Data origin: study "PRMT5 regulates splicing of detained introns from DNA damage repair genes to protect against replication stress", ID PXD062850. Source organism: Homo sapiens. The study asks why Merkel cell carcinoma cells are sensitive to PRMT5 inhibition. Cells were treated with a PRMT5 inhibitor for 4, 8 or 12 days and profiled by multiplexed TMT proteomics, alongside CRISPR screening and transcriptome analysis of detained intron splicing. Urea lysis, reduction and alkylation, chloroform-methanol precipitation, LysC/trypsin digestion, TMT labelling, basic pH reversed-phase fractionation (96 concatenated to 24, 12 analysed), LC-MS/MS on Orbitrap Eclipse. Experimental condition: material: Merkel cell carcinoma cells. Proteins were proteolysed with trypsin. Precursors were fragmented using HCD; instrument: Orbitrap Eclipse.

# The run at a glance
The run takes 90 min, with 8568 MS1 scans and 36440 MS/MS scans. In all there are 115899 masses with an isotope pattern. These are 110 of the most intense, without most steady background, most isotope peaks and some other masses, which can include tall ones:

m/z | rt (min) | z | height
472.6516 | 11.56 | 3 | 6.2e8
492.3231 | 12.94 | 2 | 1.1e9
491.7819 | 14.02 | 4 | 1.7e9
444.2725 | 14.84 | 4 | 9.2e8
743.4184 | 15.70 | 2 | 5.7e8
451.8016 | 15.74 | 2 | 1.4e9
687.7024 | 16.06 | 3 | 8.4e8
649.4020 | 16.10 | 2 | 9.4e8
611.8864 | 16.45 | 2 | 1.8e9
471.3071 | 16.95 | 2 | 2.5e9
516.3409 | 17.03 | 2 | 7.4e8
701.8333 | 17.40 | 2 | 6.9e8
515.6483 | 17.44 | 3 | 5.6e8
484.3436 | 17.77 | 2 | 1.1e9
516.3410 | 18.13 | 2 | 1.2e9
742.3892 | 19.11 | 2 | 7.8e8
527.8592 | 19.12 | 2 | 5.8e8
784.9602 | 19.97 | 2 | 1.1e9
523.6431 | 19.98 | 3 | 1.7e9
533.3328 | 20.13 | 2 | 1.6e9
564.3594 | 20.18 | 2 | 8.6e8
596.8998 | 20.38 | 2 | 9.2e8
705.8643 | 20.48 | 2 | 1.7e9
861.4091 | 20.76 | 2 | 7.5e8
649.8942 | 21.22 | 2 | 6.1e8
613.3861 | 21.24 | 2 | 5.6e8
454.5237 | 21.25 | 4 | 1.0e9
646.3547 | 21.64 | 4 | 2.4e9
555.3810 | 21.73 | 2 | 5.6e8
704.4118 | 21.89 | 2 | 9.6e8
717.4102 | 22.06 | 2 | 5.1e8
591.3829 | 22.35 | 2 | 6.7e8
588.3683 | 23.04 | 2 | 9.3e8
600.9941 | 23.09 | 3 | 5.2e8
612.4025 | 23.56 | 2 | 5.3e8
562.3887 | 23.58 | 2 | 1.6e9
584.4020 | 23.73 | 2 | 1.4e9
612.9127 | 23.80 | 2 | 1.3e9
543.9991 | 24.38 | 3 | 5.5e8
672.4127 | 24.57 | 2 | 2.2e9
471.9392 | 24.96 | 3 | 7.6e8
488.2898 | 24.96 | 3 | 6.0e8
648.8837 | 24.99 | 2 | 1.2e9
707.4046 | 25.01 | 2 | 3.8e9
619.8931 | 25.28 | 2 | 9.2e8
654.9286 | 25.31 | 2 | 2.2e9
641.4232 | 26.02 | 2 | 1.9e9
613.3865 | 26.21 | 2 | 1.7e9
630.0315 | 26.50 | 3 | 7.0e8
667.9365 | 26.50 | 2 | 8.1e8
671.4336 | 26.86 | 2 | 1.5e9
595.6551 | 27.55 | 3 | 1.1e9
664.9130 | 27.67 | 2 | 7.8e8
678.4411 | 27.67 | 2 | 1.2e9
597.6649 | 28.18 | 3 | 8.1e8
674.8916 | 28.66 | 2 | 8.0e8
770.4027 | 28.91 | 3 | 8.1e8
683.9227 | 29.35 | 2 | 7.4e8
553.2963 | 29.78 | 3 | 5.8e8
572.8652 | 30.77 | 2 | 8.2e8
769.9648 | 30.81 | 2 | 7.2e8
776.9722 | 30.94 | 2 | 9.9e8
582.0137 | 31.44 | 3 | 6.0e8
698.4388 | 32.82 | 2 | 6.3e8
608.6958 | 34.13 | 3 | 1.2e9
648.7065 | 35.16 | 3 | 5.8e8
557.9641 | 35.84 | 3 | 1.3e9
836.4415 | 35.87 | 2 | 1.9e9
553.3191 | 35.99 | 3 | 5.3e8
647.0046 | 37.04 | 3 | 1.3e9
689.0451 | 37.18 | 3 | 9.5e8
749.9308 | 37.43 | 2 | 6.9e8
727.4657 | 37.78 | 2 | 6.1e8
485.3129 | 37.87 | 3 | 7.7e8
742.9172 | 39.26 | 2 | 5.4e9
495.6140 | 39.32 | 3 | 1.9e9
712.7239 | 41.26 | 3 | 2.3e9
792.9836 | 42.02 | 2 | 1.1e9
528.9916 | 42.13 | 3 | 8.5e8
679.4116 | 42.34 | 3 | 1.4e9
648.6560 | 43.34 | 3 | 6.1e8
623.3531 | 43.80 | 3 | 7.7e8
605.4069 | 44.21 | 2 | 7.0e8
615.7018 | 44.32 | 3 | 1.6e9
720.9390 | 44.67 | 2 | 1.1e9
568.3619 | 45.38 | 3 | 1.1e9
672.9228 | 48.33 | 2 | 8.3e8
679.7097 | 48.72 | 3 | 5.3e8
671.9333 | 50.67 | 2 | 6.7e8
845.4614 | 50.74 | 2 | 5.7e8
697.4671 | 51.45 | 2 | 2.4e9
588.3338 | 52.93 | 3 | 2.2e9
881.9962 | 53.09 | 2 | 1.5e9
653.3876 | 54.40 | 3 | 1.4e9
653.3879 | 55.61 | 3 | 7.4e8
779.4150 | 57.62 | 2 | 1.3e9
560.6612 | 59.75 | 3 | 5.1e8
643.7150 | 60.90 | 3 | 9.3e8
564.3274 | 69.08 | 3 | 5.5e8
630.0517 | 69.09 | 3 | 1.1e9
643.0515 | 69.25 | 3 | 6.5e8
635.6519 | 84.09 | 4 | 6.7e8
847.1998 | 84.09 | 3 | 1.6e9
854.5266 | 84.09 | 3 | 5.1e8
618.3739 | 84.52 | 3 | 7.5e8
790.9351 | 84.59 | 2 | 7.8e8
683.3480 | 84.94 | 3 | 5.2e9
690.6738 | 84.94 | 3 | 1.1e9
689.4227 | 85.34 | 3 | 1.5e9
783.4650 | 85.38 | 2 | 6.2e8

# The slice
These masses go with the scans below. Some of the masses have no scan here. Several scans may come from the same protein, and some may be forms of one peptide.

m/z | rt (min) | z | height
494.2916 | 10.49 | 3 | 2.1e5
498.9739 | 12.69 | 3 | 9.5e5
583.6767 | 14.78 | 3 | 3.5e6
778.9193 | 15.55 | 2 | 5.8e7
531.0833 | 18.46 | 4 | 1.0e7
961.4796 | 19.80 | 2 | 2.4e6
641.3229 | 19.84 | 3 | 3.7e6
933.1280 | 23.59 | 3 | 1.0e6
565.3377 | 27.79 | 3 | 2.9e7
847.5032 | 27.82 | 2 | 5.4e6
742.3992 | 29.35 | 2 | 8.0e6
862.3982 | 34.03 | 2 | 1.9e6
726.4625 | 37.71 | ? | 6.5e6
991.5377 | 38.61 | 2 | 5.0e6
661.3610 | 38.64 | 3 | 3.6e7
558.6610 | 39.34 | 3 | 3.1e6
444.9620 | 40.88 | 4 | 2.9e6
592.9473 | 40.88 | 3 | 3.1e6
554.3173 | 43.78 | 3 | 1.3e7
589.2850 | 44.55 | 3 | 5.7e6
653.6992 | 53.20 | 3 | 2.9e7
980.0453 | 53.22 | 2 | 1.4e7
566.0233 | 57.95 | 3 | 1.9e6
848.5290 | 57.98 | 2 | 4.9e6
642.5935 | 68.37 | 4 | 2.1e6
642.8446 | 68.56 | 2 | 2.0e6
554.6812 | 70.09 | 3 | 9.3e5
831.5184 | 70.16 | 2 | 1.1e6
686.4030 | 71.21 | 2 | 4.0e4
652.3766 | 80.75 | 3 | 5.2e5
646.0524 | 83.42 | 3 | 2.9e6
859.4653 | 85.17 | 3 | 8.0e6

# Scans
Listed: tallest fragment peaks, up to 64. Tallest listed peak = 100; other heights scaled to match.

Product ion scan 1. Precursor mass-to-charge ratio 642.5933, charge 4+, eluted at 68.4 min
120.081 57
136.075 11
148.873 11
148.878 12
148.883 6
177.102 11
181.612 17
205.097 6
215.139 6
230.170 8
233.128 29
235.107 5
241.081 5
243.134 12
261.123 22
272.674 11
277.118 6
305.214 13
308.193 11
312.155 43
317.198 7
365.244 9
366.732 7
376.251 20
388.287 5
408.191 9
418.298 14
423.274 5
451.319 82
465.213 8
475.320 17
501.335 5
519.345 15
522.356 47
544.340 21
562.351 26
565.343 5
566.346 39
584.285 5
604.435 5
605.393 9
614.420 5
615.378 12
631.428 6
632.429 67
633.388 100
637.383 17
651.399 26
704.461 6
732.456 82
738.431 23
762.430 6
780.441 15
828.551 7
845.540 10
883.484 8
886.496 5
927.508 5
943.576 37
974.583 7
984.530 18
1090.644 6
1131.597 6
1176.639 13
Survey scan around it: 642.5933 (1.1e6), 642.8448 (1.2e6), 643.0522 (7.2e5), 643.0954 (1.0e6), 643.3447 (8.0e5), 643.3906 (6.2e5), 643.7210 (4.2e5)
Explained peaks: 633.388 -> b4; 451.319 -> y1; 732.456 -> b5; 120.081 -> immonium F; 522.356 -> y2; 233.128 -> int(PY-28); 651.399 -> y3; 562.351 -> b3; 261.123 -> int(PY); 544.340 -> b3-18; 376.251 -> b1; 984.530 -> y6; 475.320 -> b2; 780.441 -> y4; 1176.639 -> b9; 305.214 -> intact tag; 615.378 -> b4-18; 243.134 -> int(LE); 136.075 -> immonium Y; 177.102 -> int(FG-28); 845.540 -> b6; 408.191 -> int(PYF); 605.393 -> a4; 465.213 -> int(PYFG); 317.198 -> y3-18^2+; 974.583 -> b7; 704.461 -> a5; 277.118 -> int(FE); 1131.597 -> y7; 215.139 -> int(LE-28); 205.097 -> int(FG); 762.430 -> y4-18; 927.508 -> y5
Best candidate: [+304.2071]-AVSAVLESDPYFGFEEAK[+304.2071]
Conf.: 99%
Next best: none close
From: 4'-phosphopantetheine phosphatase (PANK4, Q9NVE7)

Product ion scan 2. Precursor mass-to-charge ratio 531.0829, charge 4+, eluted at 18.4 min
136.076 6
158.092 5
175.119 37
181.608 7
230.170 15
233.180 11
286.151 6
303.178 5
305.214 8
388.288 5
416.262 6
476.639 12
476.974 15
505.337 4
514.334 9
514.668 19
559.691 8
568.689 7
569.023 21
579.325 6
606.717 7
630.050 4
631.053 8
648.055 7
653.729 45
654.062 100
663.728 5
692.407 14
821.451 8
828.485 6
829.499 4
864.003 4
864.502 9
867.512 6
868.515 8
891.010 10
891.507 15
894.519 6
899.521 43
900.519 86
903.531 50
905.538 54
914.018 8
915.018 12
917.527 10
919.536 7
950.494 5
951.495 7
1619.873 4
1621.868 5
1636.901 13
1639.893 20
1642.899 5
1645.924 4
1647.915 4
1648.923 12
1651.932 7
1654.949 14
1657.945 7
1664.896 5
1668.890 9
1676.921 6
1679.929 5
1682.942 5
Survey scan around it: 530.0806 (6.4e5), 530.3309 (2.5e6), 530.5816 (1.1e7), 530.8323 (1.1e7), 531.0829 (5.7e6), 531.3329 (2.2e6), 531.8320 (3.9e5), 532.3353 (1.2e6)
Explained peaks: 175.119 -> y1; 569.023 -> b6^3+ 13C; 514.668 -> b5^3+ 13C; 476.974 -> b4^3+ 13C; 692.407 -> y5; 476.639 -> b4^3+; 514.334 -> b5^3+; 821.451 -> y6; 305.214 -> intact tag; 951.495 -> y7 13C; 568.689 -> b6^3+; 579.325 -> y4; 286.151 -> y2-17; 416.262 -> y3; 136.076 -> immonium Y; 158.092 -> y1-17; 303.178 -> y2; 950.494 -> y7
Best candidate: [+304.2071]-K[+304.2071]K[+304.2071]EELYLQR isolated at M+2
Conf.: 90%
Next best: none close
From: Structural maintenance of chromosomes protein 4 (SMC4, Q9NTJ3)

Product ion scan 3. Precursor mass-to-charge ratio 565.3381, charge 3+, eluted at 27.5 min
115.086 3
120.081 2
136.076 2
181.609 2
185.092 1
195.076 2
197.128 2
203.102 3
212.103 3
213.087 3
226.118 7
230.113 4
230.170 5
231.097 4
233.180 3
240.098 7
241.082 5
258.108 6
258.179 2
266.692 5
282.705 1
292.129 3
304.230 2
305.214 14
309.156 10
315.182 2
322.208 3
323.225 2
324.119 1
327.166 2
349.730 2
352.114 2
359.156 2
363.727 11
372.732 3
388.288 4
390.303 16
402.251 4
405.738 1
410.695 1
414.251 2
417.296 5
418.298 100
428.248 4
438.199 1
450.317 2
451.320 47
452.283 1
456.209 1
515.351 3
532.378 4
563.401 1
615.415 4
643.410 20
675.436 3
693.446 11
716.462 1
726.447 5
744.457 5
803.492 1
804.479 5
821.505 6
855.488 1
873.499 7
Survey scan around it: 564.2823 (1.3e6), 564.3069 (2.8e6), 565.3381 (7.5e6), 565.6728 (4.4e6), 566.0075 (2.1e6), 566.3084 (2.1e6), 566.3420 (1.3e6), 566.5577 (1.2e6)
Explained peaks: 418.298 -> b1; 451.320 -> y1; 643.410 -> b3; 390.303 -> a1; 305.214 -> intact tag; 693.446 -> y3; 309.156 -> int(PQT-18); 226.118 -> int(PQ); 240.098 -> int(EQ-18); 873.499 -> b5; 258.108 -> int(EQ); 821.505 -> y4; 744.457 -> b4; 804.479 -> y4-17; 726.447 -> b4-18; 402.251 -> y4-18^2+; 231.097 -> int(TE); 230.113 -> int(QT); 615.415 -> a3; 203.102 -> int(TE-28); 212.103 -> int(QT-18); 213.087 -> int(TE-18); 675.436 -> y3-18; 515.351 -> b2; 327.166 -> int(PQT); 359.156 -> int(QTE); 456.209 -> int(PQTE); 855.488 -> b5-18; 282.705 -> y2^2+; 716.462 -> a4; 803.492 -> y4-18
Best candidate: [+304.2071]-LPQTEQELK[+304.2071]
Conf.: 99%
Next best: none close
From: Structural maintenance of chromosomes protein 4 (SMC4, Q9NTJ3)

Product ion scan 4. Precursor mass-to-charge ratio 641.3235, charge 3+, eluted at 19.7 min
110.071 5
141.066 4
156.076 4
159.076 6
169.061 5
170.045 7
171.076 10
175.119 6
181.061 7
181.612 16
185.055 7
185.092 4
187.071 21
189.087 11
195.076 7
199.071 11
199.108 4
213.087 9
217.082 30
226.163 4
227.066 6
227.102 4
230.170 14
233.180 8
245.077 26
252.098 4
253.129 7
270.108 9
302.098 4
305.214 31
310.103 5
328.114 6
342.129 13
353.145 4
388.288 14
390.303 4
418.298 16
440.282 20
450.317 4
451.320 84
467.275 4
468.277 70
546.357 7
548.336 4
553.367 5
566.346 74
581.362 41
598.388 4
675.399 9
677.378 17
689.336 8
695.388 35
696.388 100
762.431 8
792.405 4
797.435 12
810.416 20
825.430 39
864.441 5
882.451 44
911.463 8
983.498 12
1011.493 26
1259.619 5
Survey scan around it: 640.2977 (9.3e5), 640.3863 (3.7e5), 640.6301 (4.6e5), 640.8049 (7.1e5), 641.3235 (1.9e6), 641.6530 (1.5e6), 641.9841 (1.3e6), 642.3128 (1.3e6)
Explained peaks: 696.388 -> b3; 451.320 -> y1; 566.346 -> y2; 468.277 -> b1; 882.451 -> b5; 581.362 -> b2; 825.430 -> b4; 695.388 -> y3; 305.214 -> intact tag; 217.082 -> int(TD); 1011.493 -> b6; 245.077 -> int(DE); 187.071 -> int(EG); 440.282 -> a1; 810.416 -> y4; 677.378 -> y3-18; 797.435 -> a4; 983.498 -> a6; 189.087 -> int(TD-28); 199.071 -> int(TD-18); 911.463 -> y5; 159.076 -> int(EG-28); 227.066 -> int(DE-18); 864.441 -> b5-18; 553.367 -> a2; 169.061 -> int(EG-18); 792.405 -> y4-18; 548.336 -> y2-18; 226.163 -> y1^2+; 302.098 -> int(DEG)
Best candidate: [+304.2071]-YLDEGETDEDK[+304.2071]
Conf.: 99%
Next best: none close
From: N(6)-adenosine-methyltransferase non-catalytic subunit METTL14 (METTL14, Q9HCE5)

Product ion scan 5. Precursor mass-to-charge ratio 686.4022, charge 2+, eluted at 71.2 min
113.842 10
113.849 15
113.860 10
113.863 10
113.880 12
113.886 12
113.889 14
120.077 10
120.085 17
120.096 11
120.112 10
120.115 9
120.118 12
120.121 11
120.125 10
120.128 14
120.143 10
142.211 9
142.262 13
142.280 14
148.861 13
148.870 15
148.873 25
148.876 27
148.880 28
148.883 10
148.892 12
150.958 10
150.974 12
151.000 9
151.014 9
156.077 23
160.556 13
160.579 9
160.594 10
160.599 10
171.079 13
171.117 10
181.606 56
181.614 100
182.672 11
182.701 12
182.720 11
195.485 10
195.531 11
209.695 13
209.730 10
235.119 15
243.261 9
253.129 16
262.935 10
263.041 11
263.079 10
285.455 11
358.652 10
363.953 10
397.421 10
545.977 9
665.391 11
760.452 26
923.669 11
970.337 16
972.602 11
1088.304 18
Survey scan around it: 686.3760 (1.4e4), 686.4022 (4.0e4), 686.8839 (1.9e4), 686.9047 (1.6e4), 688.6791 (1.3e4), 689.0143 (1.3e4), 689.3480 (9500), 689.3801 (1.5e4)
Explained peaks: 760.452 -> b4; 156.077 -> y1; 253.129 -> y2; 235.119 -> y2-18; 972.602 -> b6
Best candidate: [+304.2071]-INIDVLFPH
Conf.: 70%
Next best: none close
From: Endoplasmic reticulum-Golgi intermediate compartment protein 3 (ERGIC3, Q9Y282), if the peptide is right

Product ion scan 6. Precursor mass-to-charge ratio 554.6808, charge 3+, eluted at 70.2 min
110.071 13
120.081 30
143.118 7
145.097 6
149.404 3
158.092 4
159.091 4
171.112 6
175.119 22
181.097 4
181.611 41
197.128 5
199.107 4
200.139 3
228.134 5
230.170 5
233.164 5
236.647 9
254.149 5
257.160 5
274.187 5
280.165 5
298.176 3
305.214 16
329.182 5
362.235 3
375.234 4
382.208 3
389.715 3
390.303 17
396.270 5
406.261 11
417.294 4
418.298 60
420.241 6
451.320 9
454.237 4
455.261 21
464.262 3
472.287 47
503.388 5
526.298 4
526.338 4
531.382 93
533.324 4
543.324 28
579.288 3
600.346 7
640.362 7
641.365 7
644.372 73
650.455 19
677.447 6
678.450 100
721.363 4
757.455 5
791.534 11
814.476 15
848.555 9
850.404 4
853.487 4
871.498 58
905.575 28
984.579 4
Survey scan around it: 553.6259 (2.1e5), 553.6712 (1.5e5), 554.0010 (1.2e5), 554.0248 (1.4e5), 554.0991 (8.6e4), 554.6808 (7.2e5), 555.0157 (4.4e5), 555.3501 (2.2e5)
Explained peaks: 678.450 -> b3; 531.382 -> b2; 644.372 -> y6; 418.298 -> b1; 871.498 -> y9; 472.287 -> y4; 120.081 -> immonium F; 543.324 -> y5; 905.575 -> b6; 175.119 -> y1; 455.261 -> y4-17; 650.455 -> a3; 390.303 -> a1; 305.214 -> intact tag; 814.476 -> y8; 791.534 -> b4; 848.555 -> b5; 236.647 -> y4^2+; 143.118 -> int(IG-28); 171.112 -> int(IG); 757.455 -> y7; 280.165 -> int(PTV-18); 257.160 -> y2-17; 329.182 -> int(GGIT); 503.388 -> a2; 274.187 -> y2; 228.134 -> y4-17^2+; 199.107 -> int(PT); 375.234 -> y3; 526.298 -> y5-17; 158.092 -> y1-17; 984.579 -> y10; 853.487 -> y9-18; 181.097 -> int(PT-18); 298.176 -> int(PTV)
Best candidate: [+304.2071]-ILFIGGITAPTVR
Conf.: 99%
Next best: none close
From: Phosphatidylserine synthase 1 (PTDSS1, P48651)

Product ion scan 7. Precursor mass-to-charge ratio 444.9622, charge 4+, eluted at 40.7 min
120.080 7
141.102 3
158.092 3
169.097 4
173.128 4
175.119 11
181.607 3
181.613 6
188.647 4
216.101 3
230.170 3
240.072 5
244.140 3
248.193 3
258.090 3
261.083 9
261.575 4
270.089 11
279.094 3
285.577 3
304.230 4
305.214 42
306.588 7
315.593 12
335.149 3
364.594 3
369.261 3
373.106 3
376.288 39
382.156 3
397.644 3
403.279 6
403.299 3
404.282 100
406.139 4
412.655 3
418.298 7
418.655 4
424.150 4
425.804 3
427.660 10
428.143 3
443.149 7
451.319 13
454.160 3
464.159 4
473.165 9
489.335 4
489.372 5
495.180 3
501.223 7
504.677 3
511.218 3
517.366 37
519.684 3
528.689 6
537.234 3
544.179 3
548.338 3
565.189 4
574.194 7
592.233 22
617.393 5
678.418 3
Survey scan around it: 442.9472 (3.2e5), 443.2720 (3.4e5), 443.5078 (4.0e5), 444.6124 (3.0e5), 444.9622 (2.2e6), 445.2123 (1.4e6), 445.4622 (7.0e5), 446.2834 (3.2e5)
Explained peaks: 404.282 -> b1; 305.214 -> intact tag; 376.288 -> a1; 517.366 -> b2; 592.233 -> y4; 175.119 -> y1; 473.165 -> y7^2+; 574.194 -> y9^2+; 489.372 -> a2; 464.159 -> y7-18^2+; 565.189 -> y9-18^2+; 335.149 -> y2; 364.594 -> y5-17^2+; 258.090 -> int(PC[+57.0215]); 495.180 -> y3; 373.106 -> y5^2+; 158.092 -> y1-17
Best candidate: [+304.2071]-VLISDSLDPC[+57.0215]C[+57.0215]R with a calcium ion in place of two protons (+37.947 Da) (unlocalised)
Conf.: 90%
Next best: none close
From: D-3-phosphoglycerate dehydrogenase (PHGDH, O43175)

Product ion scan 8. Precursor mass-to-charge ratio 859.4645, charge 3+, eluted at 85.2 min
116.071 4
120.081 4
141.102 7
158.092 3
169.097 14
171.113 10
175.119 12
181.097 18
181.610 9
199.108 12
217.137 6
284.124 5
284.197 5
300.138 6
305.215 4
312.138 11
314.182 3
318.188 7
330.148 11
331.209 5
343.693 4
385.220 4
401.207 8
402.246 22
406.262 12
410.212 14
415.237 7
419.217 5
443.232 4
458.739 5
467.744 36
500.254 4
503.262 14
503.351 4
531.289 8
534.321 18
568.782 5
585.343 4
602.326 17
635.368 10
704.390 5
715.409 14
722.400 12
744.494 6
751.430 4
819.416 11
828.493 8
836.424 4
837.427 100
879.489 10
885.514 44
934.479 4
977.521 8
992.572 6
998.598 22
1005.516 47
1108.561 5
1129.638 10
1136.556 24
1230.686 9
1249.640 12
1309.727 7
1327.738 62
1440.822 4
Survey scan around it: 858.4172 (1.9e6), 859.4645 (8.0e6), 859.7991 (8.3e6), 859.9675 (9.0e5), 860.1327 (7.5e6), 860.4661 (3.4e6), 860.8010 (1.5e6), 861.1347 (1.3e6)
Explained peaks: 837.427 -> b5; 1327.738 -> y13; 1005.516 -> b7; 885.514 -> y9; 1136.556 -> b8; 998.598 -> y10; 402.246 -> y4; 181.097 -> int(PT-18); 534.321 -> b2; 602.326 -> y6; 169.097 -> int(PA); 715.409 -> y7; 175.119 -> y1; 406.262 -> b1; 1249.640 -> b9; 722.400 -> b4; 199.108 -> int(PT); 312.138 -> int(PTM-18); 330.148 -> int(PTM); 819.416 -> b5-18; 1129.638 -> y11; 635.368 -> b3; 171.113 -> int(IG); 1230.686 -> y12; 828.493 -> y8; 977.521 -> a7; 531.289 -> y5; 141.102 -> int(PA-28); 415.237 -> int(MIGL); 1309.727 -> y13-18; 300.138 -> int(PAM); 704.390 -> b4-18; 284.197 -> int(IGL); 331.209 -> y3; 284.124 -> int(DPA); 1108.561 -> a8; 934.479 -> b6; 1440.822 -> y14; 443.232 -> int(MLPT); 305.215 -> intact tag; 500.254 -> int(PTMIG); 385.220 -> y4-17; 158.092 -> y1-17; 314.182 -> y3-17
Best candidate: [+304.2071]-TQTSDPAMLPTMIGLLAEAGVR
Conf.: 99%
Next best: none close
From: D-3-phosphoglycerate dehydrogenase (PHGDH, O43175)

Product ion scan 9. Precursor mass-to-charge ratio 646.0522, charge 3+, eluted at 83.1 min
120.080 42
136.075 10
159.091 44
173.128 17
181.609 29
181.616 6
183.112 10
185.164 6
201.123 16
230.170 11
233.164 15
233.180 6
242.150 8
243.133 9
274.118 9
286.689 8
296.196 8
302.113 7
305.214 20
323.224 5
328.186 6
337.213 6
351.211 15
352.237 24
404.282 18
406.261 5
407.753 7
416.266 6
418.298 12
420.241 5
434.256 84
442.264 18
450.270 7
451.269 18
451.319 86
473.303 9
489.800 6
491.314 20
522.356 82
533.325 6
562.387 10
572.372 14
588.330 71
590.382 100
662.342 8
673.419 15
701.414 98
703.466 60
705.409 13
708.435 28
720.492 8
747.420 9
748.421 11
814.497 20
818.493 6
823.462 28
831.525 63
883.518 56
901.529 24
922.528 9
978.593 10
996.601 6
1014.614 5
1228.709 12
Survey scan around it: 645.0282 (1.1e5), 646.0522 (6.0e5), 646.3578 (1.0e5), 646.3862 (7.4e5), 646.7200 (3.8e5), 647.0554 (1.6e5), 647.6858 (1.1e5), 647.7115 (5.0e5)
Explained peaks: 701.414 -> b4; 451.319 -> y1; 434.256 -> b1; 522.356 -> y2; 588.330 -> b3; 883.518 -> b6-18; 159.091 -> immonium W; 823.462 -> y4; 708.435 -> y3; 901.529 -> b6; 305.214 -> intact tag; 814.497 -> b5; 173.128 -> int(LS-28); 201.123 -> int(LS); 673.419 -> a4; 1228.709 -> b9; 183.112 -> int(LS-18); 922.528 -> y5; 274.118 -> int(DW-28); 302.113 -> int(DW); 996.601 -> b7-18; 328.186 -> int(LVD); 1014.614 -> b7; 406.261 -> a1
Best candidate: [+304.2071]-EPGLLSLVDWAK[+304.2071]
Conf.: 99%
Next best: none close
From: Histone-lysine N-methyltransferase SETD1A (SETD1A, O15047)

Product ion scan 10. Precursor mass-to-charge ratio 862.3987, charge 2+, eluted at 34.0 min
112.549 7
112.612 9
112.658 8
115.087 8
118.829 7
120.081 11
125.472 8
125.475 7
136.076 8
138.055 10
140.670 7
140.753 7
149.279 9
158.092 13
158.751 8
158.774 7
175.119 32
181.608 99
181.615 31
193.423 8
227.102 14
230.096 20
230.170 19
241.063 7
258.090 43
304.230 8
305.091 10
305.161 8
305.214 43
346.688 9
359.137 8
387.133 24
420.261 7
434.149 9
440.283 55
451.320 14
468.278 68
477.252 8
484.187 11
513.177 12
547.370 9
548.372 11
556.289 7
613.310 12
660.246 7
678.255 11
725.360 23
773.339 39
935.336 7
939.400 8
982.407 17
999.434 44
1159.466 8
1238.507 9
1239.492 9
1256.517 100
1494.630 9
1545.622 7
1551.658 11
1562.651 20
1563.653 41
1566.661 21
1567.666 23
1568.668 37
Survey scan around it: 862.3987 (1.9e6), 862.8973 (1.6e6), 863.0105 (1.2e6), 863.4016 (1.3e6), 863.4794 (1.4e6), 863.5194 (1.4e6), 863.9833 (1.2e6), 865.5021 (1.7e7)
Explained peaks: 1256.517 -> y10; 468.278 -> b1; 440.283 -> a1; 999.434 -> y8; 305.214 -> intact tag; 773.339 -> y6; 175.119 -> y1; 387.133 -> int(C[+57.0215]PE); 725.360 -> b3; 982.407 -> y8-17; 158.092 -> y1-17; 613.310 -> y5; 484.187 -> int(PC[+57.0215]PE); 120.081 -> immonium F; 678.255 -> int(PEC[+57.0215]GSF); 305.091 -> int(C[+57.0215]GS); 1238.507 -> y10-18; 1239.492 -> y10-17; 305.161 -> y2-17; 1159.466 -> y9; 136.076 -> immonium Y; 556.289 -> y4
Best candidate: [+304.2071]-YPC[+57.0215]PEC[+57.0215]GSFFR
Conf.: 99%
Next best: none close
From: POZ-, AT hook-, and zinc finger-containing protein 1 (PATZ1, Q9HBE1)

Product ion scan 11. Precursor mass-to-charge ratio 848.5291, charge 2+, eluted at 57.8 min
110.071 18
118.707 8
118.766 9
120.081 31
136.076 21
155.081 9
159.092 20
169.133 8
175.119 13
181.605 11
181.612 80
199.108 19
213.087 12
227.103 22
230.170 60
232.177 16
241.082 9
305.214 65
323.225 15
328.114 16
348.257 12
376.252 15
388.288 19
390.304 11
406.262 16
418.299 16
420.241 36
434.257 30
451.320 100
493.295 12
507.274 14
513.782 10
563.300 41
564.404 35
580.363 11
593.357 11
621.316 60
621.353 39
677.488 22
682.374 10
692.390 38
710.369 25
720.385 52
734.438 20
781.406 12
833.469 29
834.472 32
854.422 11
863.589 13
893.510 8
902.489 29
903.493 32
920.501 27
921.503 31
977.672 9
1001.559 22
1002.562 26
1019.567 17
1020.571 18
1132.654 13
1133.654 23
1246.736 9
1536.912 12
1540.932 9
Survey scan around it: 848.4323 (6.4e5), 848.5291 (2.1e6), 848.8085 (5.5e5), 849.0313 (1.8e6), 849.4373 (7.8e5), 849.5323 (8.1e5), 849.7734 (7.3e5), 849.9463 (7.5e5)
Explained peaks: 451.320 -> y1; 305.214 -> intact tag; 621.316 -> b3; 720.385 -> b4; 692.390 -> a4; 420.241 -> b1; 564.404 -> y2; 903.493 -> b6-18 13C; 921.503 -> b6 13C; 902.489 -> b6-18; 833.469 -> b5; 920.501 -> b6; 1002.562 -> b7-18 13C; 677.488 -> y3; 1001.559 -> b7-18; 1020.571 -> b7 13C; 1019.567 -> b7; 507.274 -> b2; 863.589 -> y5; 1132.654 -> b8
Best candidate: [+304.2071]-DSNVLSVIIK[+304.2071]
Conf.: 99%
Next best: none close
From: Translation initiation factor IF-2, mitochondrial (MTIF2, P46199)

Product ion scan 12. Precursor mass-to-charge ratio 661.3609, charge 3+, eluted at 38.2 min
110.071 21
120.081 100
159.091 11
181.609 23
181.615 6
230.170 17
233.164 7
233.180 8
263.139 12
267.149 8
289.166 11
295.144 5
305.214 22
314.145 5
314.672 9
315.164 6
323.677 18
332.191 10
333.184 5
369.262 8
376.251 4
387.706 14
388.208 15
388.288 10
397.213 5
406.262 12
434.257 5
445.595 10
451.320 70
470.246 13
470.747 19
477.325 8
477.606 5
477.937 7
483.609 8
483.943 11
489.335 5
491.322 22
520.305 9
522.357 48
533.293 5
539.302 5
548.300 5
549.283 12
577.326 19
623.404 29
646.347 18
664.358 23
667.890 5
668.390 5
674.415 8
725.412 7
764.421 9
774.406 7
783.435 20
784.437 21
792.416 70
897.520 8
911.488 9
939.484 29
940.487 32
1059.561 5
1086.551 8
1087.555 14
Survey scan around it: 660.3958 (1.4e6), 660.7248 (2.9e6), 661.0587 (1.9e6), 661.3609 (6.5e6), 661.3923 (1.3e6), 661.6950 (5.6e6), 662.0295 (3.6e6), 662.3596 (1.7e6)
Explained peaks: 120.081 -> immonium F; 792.416 -> b5; 451.320 -> y1; 522.357 -> y2; 940.487 -> b6 13C; 939.484 -> b6; 623.404 -> y3; 664.358 -> b4; 305.214 -> intact tag; 783.435 -> y4; 577.326 -> b3; 646.347 -> b4-18; 406.262 -> b1; 520.305 -> b2; 911.488 -> a6; 764.421 -> a5; 1086.551 -> b7; 267.149 -> int(FF-28); 774.406 -> b5-18; 295.144 -> int(FF)
Best candidate: [+304.2071]-TNGSQFFIC[+57.0215]TAK[+304.2071]
Conf.: 99%
Next best: none close
From: Peptidyl-prolyl cis-trans isomerase A (PPIA, P62937) (or a close relative)

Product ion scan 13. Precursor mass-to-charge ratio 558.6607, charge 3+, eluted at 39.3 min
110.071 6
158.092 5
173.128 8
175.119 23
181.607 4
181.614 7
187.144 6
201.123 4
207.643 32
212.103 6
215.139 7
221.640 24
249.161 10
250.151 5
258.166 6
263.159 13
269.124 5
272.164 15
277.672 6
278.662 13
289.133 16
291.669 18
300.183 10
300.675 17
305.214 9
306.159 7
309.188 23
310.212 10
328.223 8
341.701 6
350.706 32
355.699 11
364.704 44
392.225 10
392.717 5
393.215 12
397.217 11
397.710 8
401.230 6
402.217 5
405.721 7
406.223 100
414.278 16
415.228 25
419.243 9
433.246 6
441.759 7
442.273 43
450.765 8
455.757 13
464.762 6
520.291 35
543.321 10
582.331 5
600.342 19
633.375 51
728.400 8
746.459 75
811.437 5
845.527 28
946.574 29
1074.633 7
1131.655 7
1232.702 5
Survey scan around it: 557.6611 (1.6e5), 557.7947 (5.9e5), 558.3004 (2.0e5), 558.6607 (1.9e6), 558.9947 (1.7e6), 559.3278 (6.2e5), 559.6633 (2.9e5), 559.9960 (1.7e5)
Explained peaks: 406.223 -> b5-18^2+; 746.459 -> y6; 633.375 -> y5; 364.704 -> b4^2+; 442.273 -> b1; 520.291 -> y4; 946.574 -> y8; 845.527 -> y7; 415.228 -> b5^2+; 221.640 -> b1^2+; 175.119 -> y1; 600.342 -> b3; 291.669 -> b3-18^2+; 300.675 -> b3^2+; 289.133 -> y2-17; 414.278 -> a1; 272.164 -> b2^2+; 263.159 -> b2-18^2+; 455.757 -> b6-18^2+; 355.699 -> b4-18^2+; 310.212 -> int(LLT-18); 543.321 -> b2; 419.243 -> y3; 305.214 -> intact tag; 173.128 -> int(TV-28); 728.400 -> b4; 328.223 -> int(LLT); 306.159 -> y2; 1131.655 -> y10; 1074.633 -> y9; 215.139 -> int(LT); 464.762 -> b6^2+; 110.071 -> immonium H; 401.230 -> y3-18; 187.144 -> int(LT-28); 158.092 -> y1-17; 402.217 -> y3-17; 1232.702 -> y11; 811.437 -> b5-18; 582.331 -> b3-18; 201.123 -> int(TV)
Best candidate: [+304.2071]-HTGQTVLLTLMR
Conf.: 99%
Next best: none close
From: Multiple PDZ domain protein (MPDZ, O75970)

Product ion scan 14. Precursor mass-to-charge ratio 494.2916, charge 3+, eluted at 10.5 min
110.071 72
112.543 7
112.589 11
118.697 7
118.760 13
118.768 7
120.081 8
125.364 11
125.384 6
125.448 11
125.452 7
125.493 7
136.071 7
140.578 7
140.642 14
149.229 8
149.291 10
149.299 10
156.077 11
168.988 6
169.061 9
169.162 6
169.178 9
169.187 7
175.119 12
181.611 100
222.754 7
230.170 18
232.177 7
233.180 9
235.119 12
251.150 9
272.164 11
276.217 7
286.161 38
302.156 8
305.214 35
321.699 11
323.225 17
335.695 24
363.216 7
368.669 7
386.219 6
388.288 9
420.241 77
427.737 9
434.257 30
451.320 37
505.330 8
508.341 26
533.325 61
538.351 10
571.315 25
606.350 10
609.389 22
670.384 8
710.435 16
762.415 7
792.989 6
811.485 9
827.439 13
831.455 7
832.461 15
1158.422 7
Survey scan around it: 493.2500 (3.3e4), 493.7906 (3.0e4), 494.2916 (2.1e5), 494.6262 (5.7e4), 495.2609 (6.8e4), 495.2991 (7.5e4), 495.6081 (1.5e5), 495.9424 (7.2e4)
Explained peaks: 420.241 -> b1; 110.071 -> immonium H; 533.325 -> b2; 451.320 -> y1; 305.214 -> intact tag; 508.341 -> y2; 335.695 -> b3^2+; 609.389 -> y3; 710.435 -> y4; 427.737 -> b5-18^2+; 811.485 -> y5; 670.384 -> b3; 505.330 -> a2; 386.219 -> b4^2+
Best candidate: [+304.2071]-DIHTTTGK[+304.2071]
Conf.: 99%
Next best: none close
From: Phosphatidylserine synthase 1 (PTDSS1, P48651)

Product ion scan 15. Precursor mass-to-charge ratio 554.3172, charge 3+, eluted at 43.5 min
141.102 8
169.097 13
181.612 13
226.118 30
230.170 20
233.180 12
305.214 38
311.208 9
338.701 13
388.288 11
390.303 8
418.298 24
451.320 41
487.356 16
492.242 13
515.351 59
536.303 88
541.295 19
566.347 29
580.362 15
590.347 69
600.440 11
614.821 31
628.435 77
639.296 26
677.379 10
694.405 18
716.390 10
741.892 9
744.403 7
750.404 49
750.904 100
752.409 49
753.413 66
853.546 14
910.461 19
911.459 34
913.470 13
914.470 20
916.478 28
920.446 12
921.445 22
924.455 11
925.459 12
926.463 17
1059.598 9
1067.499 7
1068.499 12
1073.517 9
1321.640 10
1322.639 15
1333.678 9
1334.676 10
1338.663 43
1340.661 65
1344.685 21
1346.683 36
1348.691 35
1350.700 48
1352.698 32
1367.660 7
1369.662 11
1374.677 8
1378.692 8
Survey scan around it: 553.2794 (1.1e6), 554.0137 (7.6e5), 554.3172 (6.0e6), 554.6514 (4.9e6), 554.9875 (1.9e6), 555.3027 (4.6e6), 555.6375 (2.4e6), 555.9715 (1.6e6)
Explained peaks: 536.303 -> y7^2+; 590.347 -> b3; 451.320 -> y1; 305.214 -> intact tag; 418.298 -> b1; 580.362 -> y2; 390.303 -> a1
Best candidate: [+304.2071]-LGDLGAIDEK[+304.2071] with a sodium ion in place of a proton (+21.982 Da); the site is not settled
Conf.: 25%
Next best: none close
From: Structural maintenance of chromosomes protein 4 (SMC4, Q9NTJ3), if the peptide is right

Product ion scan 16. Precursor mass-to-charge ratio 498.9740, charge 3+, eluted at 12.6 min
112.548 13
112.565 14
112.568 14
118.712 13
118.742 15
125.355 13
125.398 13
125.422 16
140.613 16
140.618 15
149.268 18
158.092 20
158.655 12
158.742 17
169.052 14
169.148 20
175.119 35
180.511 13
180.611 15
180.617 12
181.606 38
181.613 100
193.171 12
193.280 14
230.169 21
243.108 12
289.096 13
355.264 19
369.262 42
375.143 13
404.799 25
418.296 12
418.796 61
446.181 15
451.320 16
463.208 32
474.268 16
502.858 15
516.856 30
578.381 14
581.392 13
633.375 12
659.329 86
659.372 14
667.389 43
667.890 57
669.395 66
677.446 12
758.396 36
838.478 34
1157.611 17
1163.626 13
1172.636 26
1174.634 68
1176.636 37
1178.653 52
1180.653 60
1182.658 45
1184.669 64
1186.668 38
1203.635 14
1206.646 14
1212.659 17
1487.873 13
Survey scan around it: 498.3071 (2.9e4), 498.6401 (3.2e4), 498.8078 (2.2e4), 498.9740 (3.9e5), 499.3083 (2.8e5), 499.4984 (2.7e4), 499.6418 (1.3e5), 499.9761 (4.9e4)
Explained peaks: 659.329 -> y6; 418.796 -> b2^2+; 369.262 -> b1^2+; 758.396 -> y7; 175.119 -> y1; 463.208 -> y4; 516.856 -> b4^2+; 158.092 -> y1-17; 446.181 -> y4-17; 375.143 -> y3-17; 289.096 -> int(AGC[+57.0215])
Best candidate: [+304.2071]-K[+304.2071]VPVAGC[+57.0215]R
Conf.: 95%
Next best: none close
From: Translation initiation factor IF-2, mitochondrial (MTIF2, P46199)

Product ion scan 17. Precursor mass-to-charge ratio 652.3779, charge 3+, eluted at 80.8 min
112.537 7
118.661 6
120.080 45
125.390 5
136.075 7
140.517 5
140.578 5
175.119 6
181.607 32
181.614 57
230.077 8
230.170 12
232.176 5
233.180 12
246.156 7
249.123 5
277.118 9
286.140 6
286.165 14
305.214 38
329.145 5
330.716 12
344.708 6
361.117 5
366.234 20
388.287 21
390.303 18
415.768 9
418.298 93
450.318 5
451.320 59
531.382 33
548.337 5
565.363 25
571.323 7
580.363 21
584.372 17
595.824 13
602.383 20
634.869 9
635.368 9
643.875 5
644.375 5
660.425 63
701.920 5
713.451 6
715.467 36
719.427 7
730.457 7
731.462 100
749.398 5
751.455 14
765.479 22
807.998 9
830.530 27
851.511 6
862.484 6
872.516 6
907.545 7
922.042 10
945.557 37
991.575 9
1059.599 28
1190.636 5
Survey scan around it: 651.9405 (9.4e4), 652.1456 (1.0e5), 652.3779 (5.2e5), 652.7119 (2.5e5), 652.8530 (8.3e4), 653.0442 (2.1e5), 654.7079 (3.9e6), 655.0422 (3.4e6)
Explained peaks: 731.462 -> b4; 418.298 -> b1; 660.425 -> b3; 451.320 -> y1; 305.214 -> intact tag; 945.557 -> b6; 531.382 -> b2; 1059.599 -> b7; 830.530 -> b5; 565.363 -> y2; 765.479 -> y4; 390.303 -> a1; 635.368 -> y3-17; 230.077 -> int(DN); 286.140 -> int(AVD); 713.451 -> b4-18; 548.337 -> y2-17; 329.145 -> int(VDN); 1190.636 -> b8; 361.117 -> int(DNM)
Best candidate: [+304.2071]-LIEAVDNMLSNK[+304.2071]
Conf.: 99%
Next best: none close
From: EH domain-containing protein 4 (EHD4, Q9H223)

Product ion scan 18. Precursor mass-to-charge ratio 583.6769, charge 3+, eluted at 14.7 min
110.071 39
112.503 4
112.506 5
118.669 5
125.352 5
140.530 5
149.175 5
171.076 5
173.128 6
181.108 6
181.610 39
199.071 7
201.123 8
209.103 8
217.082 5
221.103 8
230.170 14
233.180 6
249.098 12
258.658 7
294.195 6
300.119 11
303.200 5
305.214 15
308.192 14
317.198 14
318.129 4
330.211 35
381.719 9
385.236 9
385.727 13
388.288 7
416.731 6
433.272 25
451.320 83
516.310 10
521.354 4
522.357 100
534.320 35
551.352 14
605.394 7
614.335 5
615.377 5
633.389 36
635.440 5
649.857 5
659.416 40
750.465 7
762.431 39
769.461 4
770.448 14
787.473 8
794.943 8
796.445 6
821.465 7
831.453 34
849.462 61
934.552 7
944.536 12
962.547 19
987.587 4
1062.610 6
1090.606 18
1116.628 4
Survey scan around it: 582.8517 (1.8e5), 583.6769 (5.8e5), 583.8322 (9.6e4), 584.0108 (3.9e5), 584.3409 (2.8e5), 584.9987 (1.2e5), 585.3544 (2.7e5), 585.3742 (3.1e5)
Explained peaks: 522.357 -> y2; 451.320 -> y1; 849.462 -> b5; 659.416 -> y3; 762.431 -> b4; 110.071 -> immonium H; 633.389 -> b3; 534.320 -> b2; 330.211 -> y3^2+; 831.453 -> b5-18; 433.272 -> b1; 962.547 -> b6; 1090.606 -> b7; 305.214 -> intact tag; 770.448 -> y4-17; 385.727 -> y4-17^2+; 944.536 -> b6-18; 516.310 -> b2-18; 787.473 -> y4; 201.123 -> int(TV); 209.103 -> int(HA); 934.552 -> a6; 605.394 -> a3; 199.071 -> int(ES-18); 821.465 -> a5; 1062.610 -> a7; 181.108 -> int(HA-28); 173.128 -> int(TV-28); 614.335 -> b8^2+; 649.857 -> b9^2+; 217.082 -> int(ES); 615.377 -> b3-18; 769.461 -> y4-18; 1116.628 -> y7; 987.587 -> y6
Best candidate: [+304.2071]-QTVESIQHAK[+304.2071]
Conf.: 99%
Next best: none close
From: Translation initiation factor IF-2, mitochondrial (MTIF2, P46199)

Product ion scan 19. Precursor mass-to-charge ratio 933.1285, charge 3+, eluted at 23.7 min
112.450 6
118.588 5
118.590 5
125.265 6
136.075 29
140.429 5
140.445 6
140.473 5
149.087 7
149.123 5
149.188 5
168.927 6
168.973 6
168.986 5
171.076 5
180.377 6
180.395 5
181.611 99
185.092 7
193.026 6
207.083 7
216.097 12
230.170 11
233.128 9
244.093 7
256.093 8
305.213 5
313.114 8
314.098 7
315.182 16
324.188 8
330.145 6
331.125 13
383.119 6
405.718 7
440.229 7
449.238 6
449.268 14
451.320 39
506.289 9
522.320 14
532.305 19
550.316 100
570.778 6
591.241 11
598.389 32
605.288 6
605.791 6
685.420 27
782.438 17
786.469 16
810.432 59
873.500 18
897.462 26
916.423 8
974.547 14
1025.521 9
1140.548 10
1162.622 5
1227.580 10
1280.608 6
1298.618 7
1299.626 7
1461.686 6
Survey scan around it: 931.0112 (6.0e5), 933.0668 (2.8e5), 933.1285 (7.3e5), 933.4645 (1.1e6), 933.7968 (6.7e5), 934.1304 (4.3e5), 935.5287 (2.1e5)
Explained peaks: 550.316 -> b3; 810.432 -> b5; 451.320 -> y1; 598.389 -> y2; 136.075 -> immonium Y; 685.420 -> y3; 897.462 -> b6; 532.305 -> b3-18; 873.500 -> y5; 782.438 -> a5; 786.469 -> y4; 449.268 -> b2; 974.547 -> y6; 522.320 -> a3; 331.125 -> int(SQD); 216.097 -> int(SQ); 591.241 -> int(PYSQD); 1140.548 -> b8; 1227.580 -> b9; 1025.521 -> b7; 313.114 -> int(SQD-18); 244.093 -> int(QD); 1299.626 -> b10 13C; 1298.618 -> b10; 1280.608 -> b10-18; 1461.686 -> b11; 305.213 -> intact tag; 1162.622 -> y8
Best candidate: [+304.2071]-GSTPYSQDSAYSSSTTSTSFK[+304.2071]
Conf.: 99%
Next best: none close
From: Histone-lysine N-methyltransferase SETD1A (SETD1A, O15047)

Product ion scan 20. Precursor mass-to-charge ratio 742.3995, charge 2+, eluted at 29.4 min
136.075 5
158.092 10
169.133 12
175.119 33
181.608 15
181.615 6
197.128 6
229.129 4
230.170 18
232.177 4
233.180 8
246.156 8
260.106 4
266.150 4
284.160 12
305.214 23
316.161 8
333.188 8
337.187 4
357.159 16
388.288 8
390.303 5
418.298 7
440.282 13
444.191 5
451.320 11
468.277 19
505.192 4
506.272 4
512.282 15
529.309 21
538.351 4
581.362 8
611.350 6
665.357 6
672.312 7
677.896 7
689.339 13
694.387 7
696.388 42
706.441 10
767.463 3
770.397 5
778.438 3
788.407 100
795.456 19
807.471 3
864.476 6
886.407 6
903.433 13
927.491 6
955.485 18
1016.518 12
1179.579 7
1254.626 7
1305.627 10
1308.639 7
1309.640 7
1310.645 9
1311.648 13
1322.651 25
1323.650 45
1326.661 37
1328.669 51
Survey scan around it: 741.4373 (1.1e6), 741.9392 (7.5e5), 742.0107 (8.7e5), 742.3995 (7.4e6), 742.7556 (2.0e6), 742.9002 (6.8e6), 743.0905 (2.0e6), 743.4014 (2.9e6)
Explained peaks: 788.407 -> y7; 696.388 -> b3; 175.119 -> y1; 305.214 -> intact tag; 529.309 -> y5; 468.277 -> b1; 795.456 -> b4; 955.485 -> b5; 357.159 -> int(VC[+57.0215]P); 512.282 -> y5-17; 689.339 -> y6; 903.433 -> y8; 440.282 -> a1; 169.133 -> int(PV-28); 1016.518 -> y9; 284.160 -> int(PVS); 158.092 -> y1-17; 333.188 -> y3; 316.161 -> y3-17; 581.362 -> b2; 246.156 -> y2; 672.312 -> y6-17; 886.407 -> y8-17; 197.128 -> int(PV); 927.491 -> a5; 136.075 -> immonium Y; 444.191 -> int(C[+57.0215]PVS); 770.397 -> y7-18; 229.129 -> y2-17; 260.106 -> int(VC[+57.0215]); 266.150 -> int(PVS-18); 767.463 -> a4
Best candidate: [+304.2071]-YLDVC[+57.0215]PVSAR
Conf.: 99%
Next best: none close
From: Histone-lysine N-methyltransferase SETD1A (SETD1A, O15047)

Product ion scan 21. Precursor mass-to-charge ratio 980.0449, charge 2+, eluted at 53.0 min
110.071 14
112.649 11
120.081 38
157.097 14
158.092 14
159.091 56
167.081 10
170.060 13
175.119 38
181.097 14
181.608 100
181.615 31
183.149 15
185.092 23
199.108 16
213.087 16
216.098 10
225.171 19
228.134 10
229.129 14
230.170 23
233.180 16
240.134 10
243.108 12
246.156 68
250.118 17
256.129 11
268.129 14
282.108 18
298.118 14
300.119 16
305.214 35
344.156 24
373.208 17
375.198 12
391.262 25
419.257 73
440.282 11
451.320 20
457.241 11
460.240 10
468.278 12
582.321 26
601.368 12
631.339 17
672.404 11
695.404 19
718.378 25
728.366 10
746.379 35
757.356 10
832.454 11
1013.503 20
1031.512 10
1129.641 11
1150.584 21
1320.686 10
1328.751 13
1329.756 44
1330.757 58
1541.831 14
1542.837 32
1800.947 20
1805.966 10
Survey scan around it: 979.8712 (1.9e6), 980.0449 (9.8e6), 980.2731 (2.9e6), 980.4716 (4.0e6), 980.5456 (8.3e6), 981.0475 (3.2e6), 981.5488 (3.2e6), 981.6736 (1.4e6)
Explained peaks: 419.257 -> b1; 246.156 -> y2; 175.119 -> y1; 305.214 -> intact tag; 391.262 -> a1; 344.156 -> int(TNQ); 282.108 -> int(PDS-18); 631.339 -> b3; 300.119 -> int(PDS); 158.092 -> y1-17; 229.129 -> y2-17; 1328.751 -> y12; 601.368 -> y5; 375.198 -> y3; 672.404 -> y6; 457.241 -> int(ITNQ)
Best candidate: [+304.2071]-NPDSITNQIALLEAR
Conf.: 99%
Next best: none close
From: Structural maintenance of chromosomes protein 4 (SMC4, Q9NTJ3)

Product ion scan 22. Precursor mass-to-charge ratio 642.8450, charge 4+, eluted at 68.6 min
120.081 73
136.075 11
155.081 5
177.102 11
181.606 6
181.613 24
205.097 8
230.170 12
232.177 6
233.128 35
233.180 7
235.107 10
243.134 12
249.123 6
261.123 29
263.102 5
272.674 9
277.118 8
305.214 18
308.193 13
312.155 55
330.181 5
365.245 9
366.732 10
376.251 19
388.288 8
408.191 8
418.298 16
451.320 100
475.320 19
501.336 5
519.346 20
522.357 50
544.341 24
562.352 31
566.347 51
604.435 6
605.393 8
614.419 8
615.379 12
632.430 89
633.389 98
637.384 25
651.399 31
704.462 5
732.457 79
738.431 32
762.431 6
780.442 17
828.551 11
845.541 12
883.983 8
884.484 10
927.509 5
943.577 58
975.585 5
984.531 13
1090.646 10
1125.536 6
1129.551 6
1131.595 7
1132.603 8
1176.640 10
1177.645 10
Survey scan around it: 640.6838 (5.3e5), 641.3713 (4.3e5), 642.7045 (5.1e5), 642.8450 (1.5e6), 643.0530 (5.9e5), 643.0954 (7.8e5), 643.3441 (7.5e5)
Explained peaks: 451.320 -> y1; 633.389 -> b4; 732.457 -> b5; 120.081 -> immonium F; 522.357 -> y2; 233.128 -> int(PY-28); 562.352 -> b3; 651.399 -> y3; 261.123 -> int(PY); 544.341 -> b3-18; 475.320 -> b2; 376.251 -> b1; 305.214 -> intact tag; 780.442 -> y4; 984.531 -> y6; 845.541 -> b6; 615.379 -> b4-18; 243.134 -> int(LE); 177.102 -> int(FG-28); 136.075 -> immonium Y; 1177.645 -> b9 13C; 1176.640 -> b9; 1132.603 -> y7 13C; 408.191 -> int(PYF); 205.097 -> int(FG); 605.393 -> a4; 277.118 -> int(FE); 1131.595 -> y7; 249.123 -> int(FE-28); 762.431 -> y4-18; 927.509 -> y5; 704.462 -> a5
Best candidate: [+304.2071]-AVSAVLESDPYFGFEEAK[+304.2071] isolated at M+1
Conf.: 99%
Next best: none close
From: 4'-phosphopantetheine phosphatase (PANK4, Q9NVE7)

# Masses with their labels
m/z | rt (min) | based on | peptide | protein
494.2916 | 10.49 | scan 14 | [+304.2071]-DIHTTTGK[+304.2071] | PTDSS1
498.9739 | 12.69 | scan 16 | [+304.2071]-K[+304.2071]VPVAGC[+57.0215]R | MTIF2
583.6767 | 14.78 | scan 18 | [+304.2071]-QTVESIQHAK[+304.2071] | MTIF2
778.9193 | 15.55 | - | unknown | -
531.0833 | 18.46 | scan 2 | [+304.2071]-K[+304.2071]K[+304.2071]EELYLQR isolated at M+2 | SMC4
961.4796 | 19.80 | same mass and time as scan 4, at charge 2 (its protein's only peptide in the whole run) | [+304.2071]-YLDEGETDEDK[+304.2071] | METTL14 (rests on one peptide)
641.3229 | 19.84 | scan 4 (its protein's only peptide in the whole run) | [+304.2071]-YLDEGETDEDK[+304.2071] | METTL14 (rests on one peptide)
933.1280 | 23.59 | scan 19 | [+304.2071]-GSTPYSQDSAYSSSTTSTSFK[+304.2071] | SETD1A
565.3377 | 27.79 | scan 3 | [+304.2071]-LPQTEQELK[+304.2071] | SMC4
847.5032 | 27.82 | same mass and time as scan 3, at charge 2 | [+304.2071]-LPQTEQELK[+304.2071] | SMC4
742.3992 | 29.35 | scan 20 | [+304.2071]-YLDVC[+57.0215]PVSAR | SETD1A
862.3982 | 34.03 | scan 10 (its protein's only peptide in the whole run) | [+304.2071]-YPC[+57.0215]PEC[+57.0215]GSFFR | PATZ1 (rests on one peptide)
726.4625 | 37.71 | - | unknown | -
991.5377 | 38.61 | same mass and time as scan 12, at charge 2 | [+304.2071]-TNGSQFFIC[+57.0215]TAK[+304.2071] | PPIA (or a close relative)
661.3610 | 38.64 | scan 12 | [+304.2071]-TNGSQFFIC[+57.0215]TAK[+304.2071] | PPIA (or a close relative)
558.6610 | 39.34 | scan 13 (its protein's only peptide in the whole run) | [+304.2071]-HTGQTVLLTLMR | MPDZ (rests on one peptide)
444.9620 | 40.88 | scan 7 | [+304.2071]-VLISDSLDPC[+57.0215]C[+57.0215]R + a calcium ion in place of two protons (+37.947 Da) (site open) | PHGDH
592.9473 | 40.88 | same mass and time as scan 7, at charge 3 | [+304.2071]-VLISDSLDPC[+57.0215]C[+57.0215]R with a calcium ion in place of two protons (+37.947 Da); the site is not settled | PHGDH
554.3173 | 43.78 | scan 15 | [+304.2071]-LGDLGAIDEK[+304.2071] with a sodium ion in place of a proton (+21.982 Da); the site is not settled (only a guess) | SMC4, if the peptide is right
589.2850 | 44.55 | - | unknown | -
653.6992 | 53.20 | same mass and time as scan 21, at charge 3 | [+304.2071]-NPDSITNQIALLEAR | SMC4
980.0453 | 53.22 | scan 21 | [+304.2071]-NPDSITNQIALLEAR | SMC4
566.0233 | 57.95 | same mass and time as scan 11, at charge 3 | [+304.2071]-DSNVLSVIIK[+304.2071] | MTIF2
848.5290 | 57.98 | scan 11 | [+304.2071]-DSNVLSVIIK[+304.2071] | MTIF2
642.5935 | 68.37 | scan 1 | [+304.2071]-AVSAVLESDPYFGFEEAK[+304.2071] | PANK4
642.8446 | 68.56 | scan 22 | [+304.2071]-AVSAVLESDPYFGFEEAK[+304.2071] isolated at M+1 | PANK4
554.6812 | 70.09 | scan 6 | [+304.2071]-ILFIGGITAPTVR | PTDSS1
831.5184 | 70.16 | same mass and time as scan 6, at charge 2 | [+304.2071]-ILFIGGITAPTVR | PTDSS1
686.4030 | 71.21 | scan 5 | [+304.2071]-INIDVLFPH (uncertain) | ERGIC3, if the peptide is right
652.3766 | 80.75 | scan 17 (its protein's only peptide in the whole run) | [+304.2071]-LIEAVDNMLSNK[+304.2071] | EHD4 (rests on one peptide)
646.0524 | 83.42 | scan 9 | [+304.2071]-EPGLLSLVDWAK[+304.2071] | SETD1A
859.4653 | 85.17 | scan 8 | [+304.2071]-TQTSDPAMLPTMIGLLAEAGVR | PHGDH

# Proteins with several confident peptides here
- Scans 2, 3 and 21: 3 peptides of Structural maintenance of chromosomes protein 4 (SMC4, Q9NTJ3). These scans cover residues 548-556, 1068-1082 and 1098-1106 of its 1288 residues. Scan 15 may belong here too.
- Scans 6 and 14: 2 peptides of Phosphatidylserine synthase 1 (PTDSS1, P48651). These scans cover residues 252-259 and 324-336 of its 473 residues.
- Scans 7 and 8: 2 peptides of D-3-phosphoglycerate dehydrogenase (PHGDH, O43175). These scans cover residues 9-20 and 470-491 of its 533 residues.
- Scans 9, 19 and 20: 3 peptides of Histone-lysine N-methyltransferase SETD1A (SETD1A, O15047). These scans cover residues 277-297, 857-868 and 1510-1519 of its 1707 residues.
- Scans 11, 16 and 18: 3 peptides of Translation initiation factor IF-2, mitochondrial (MTIF2, P46199). These scans cover residues 268-277, 512-521 and 640-647 of its 727 residues.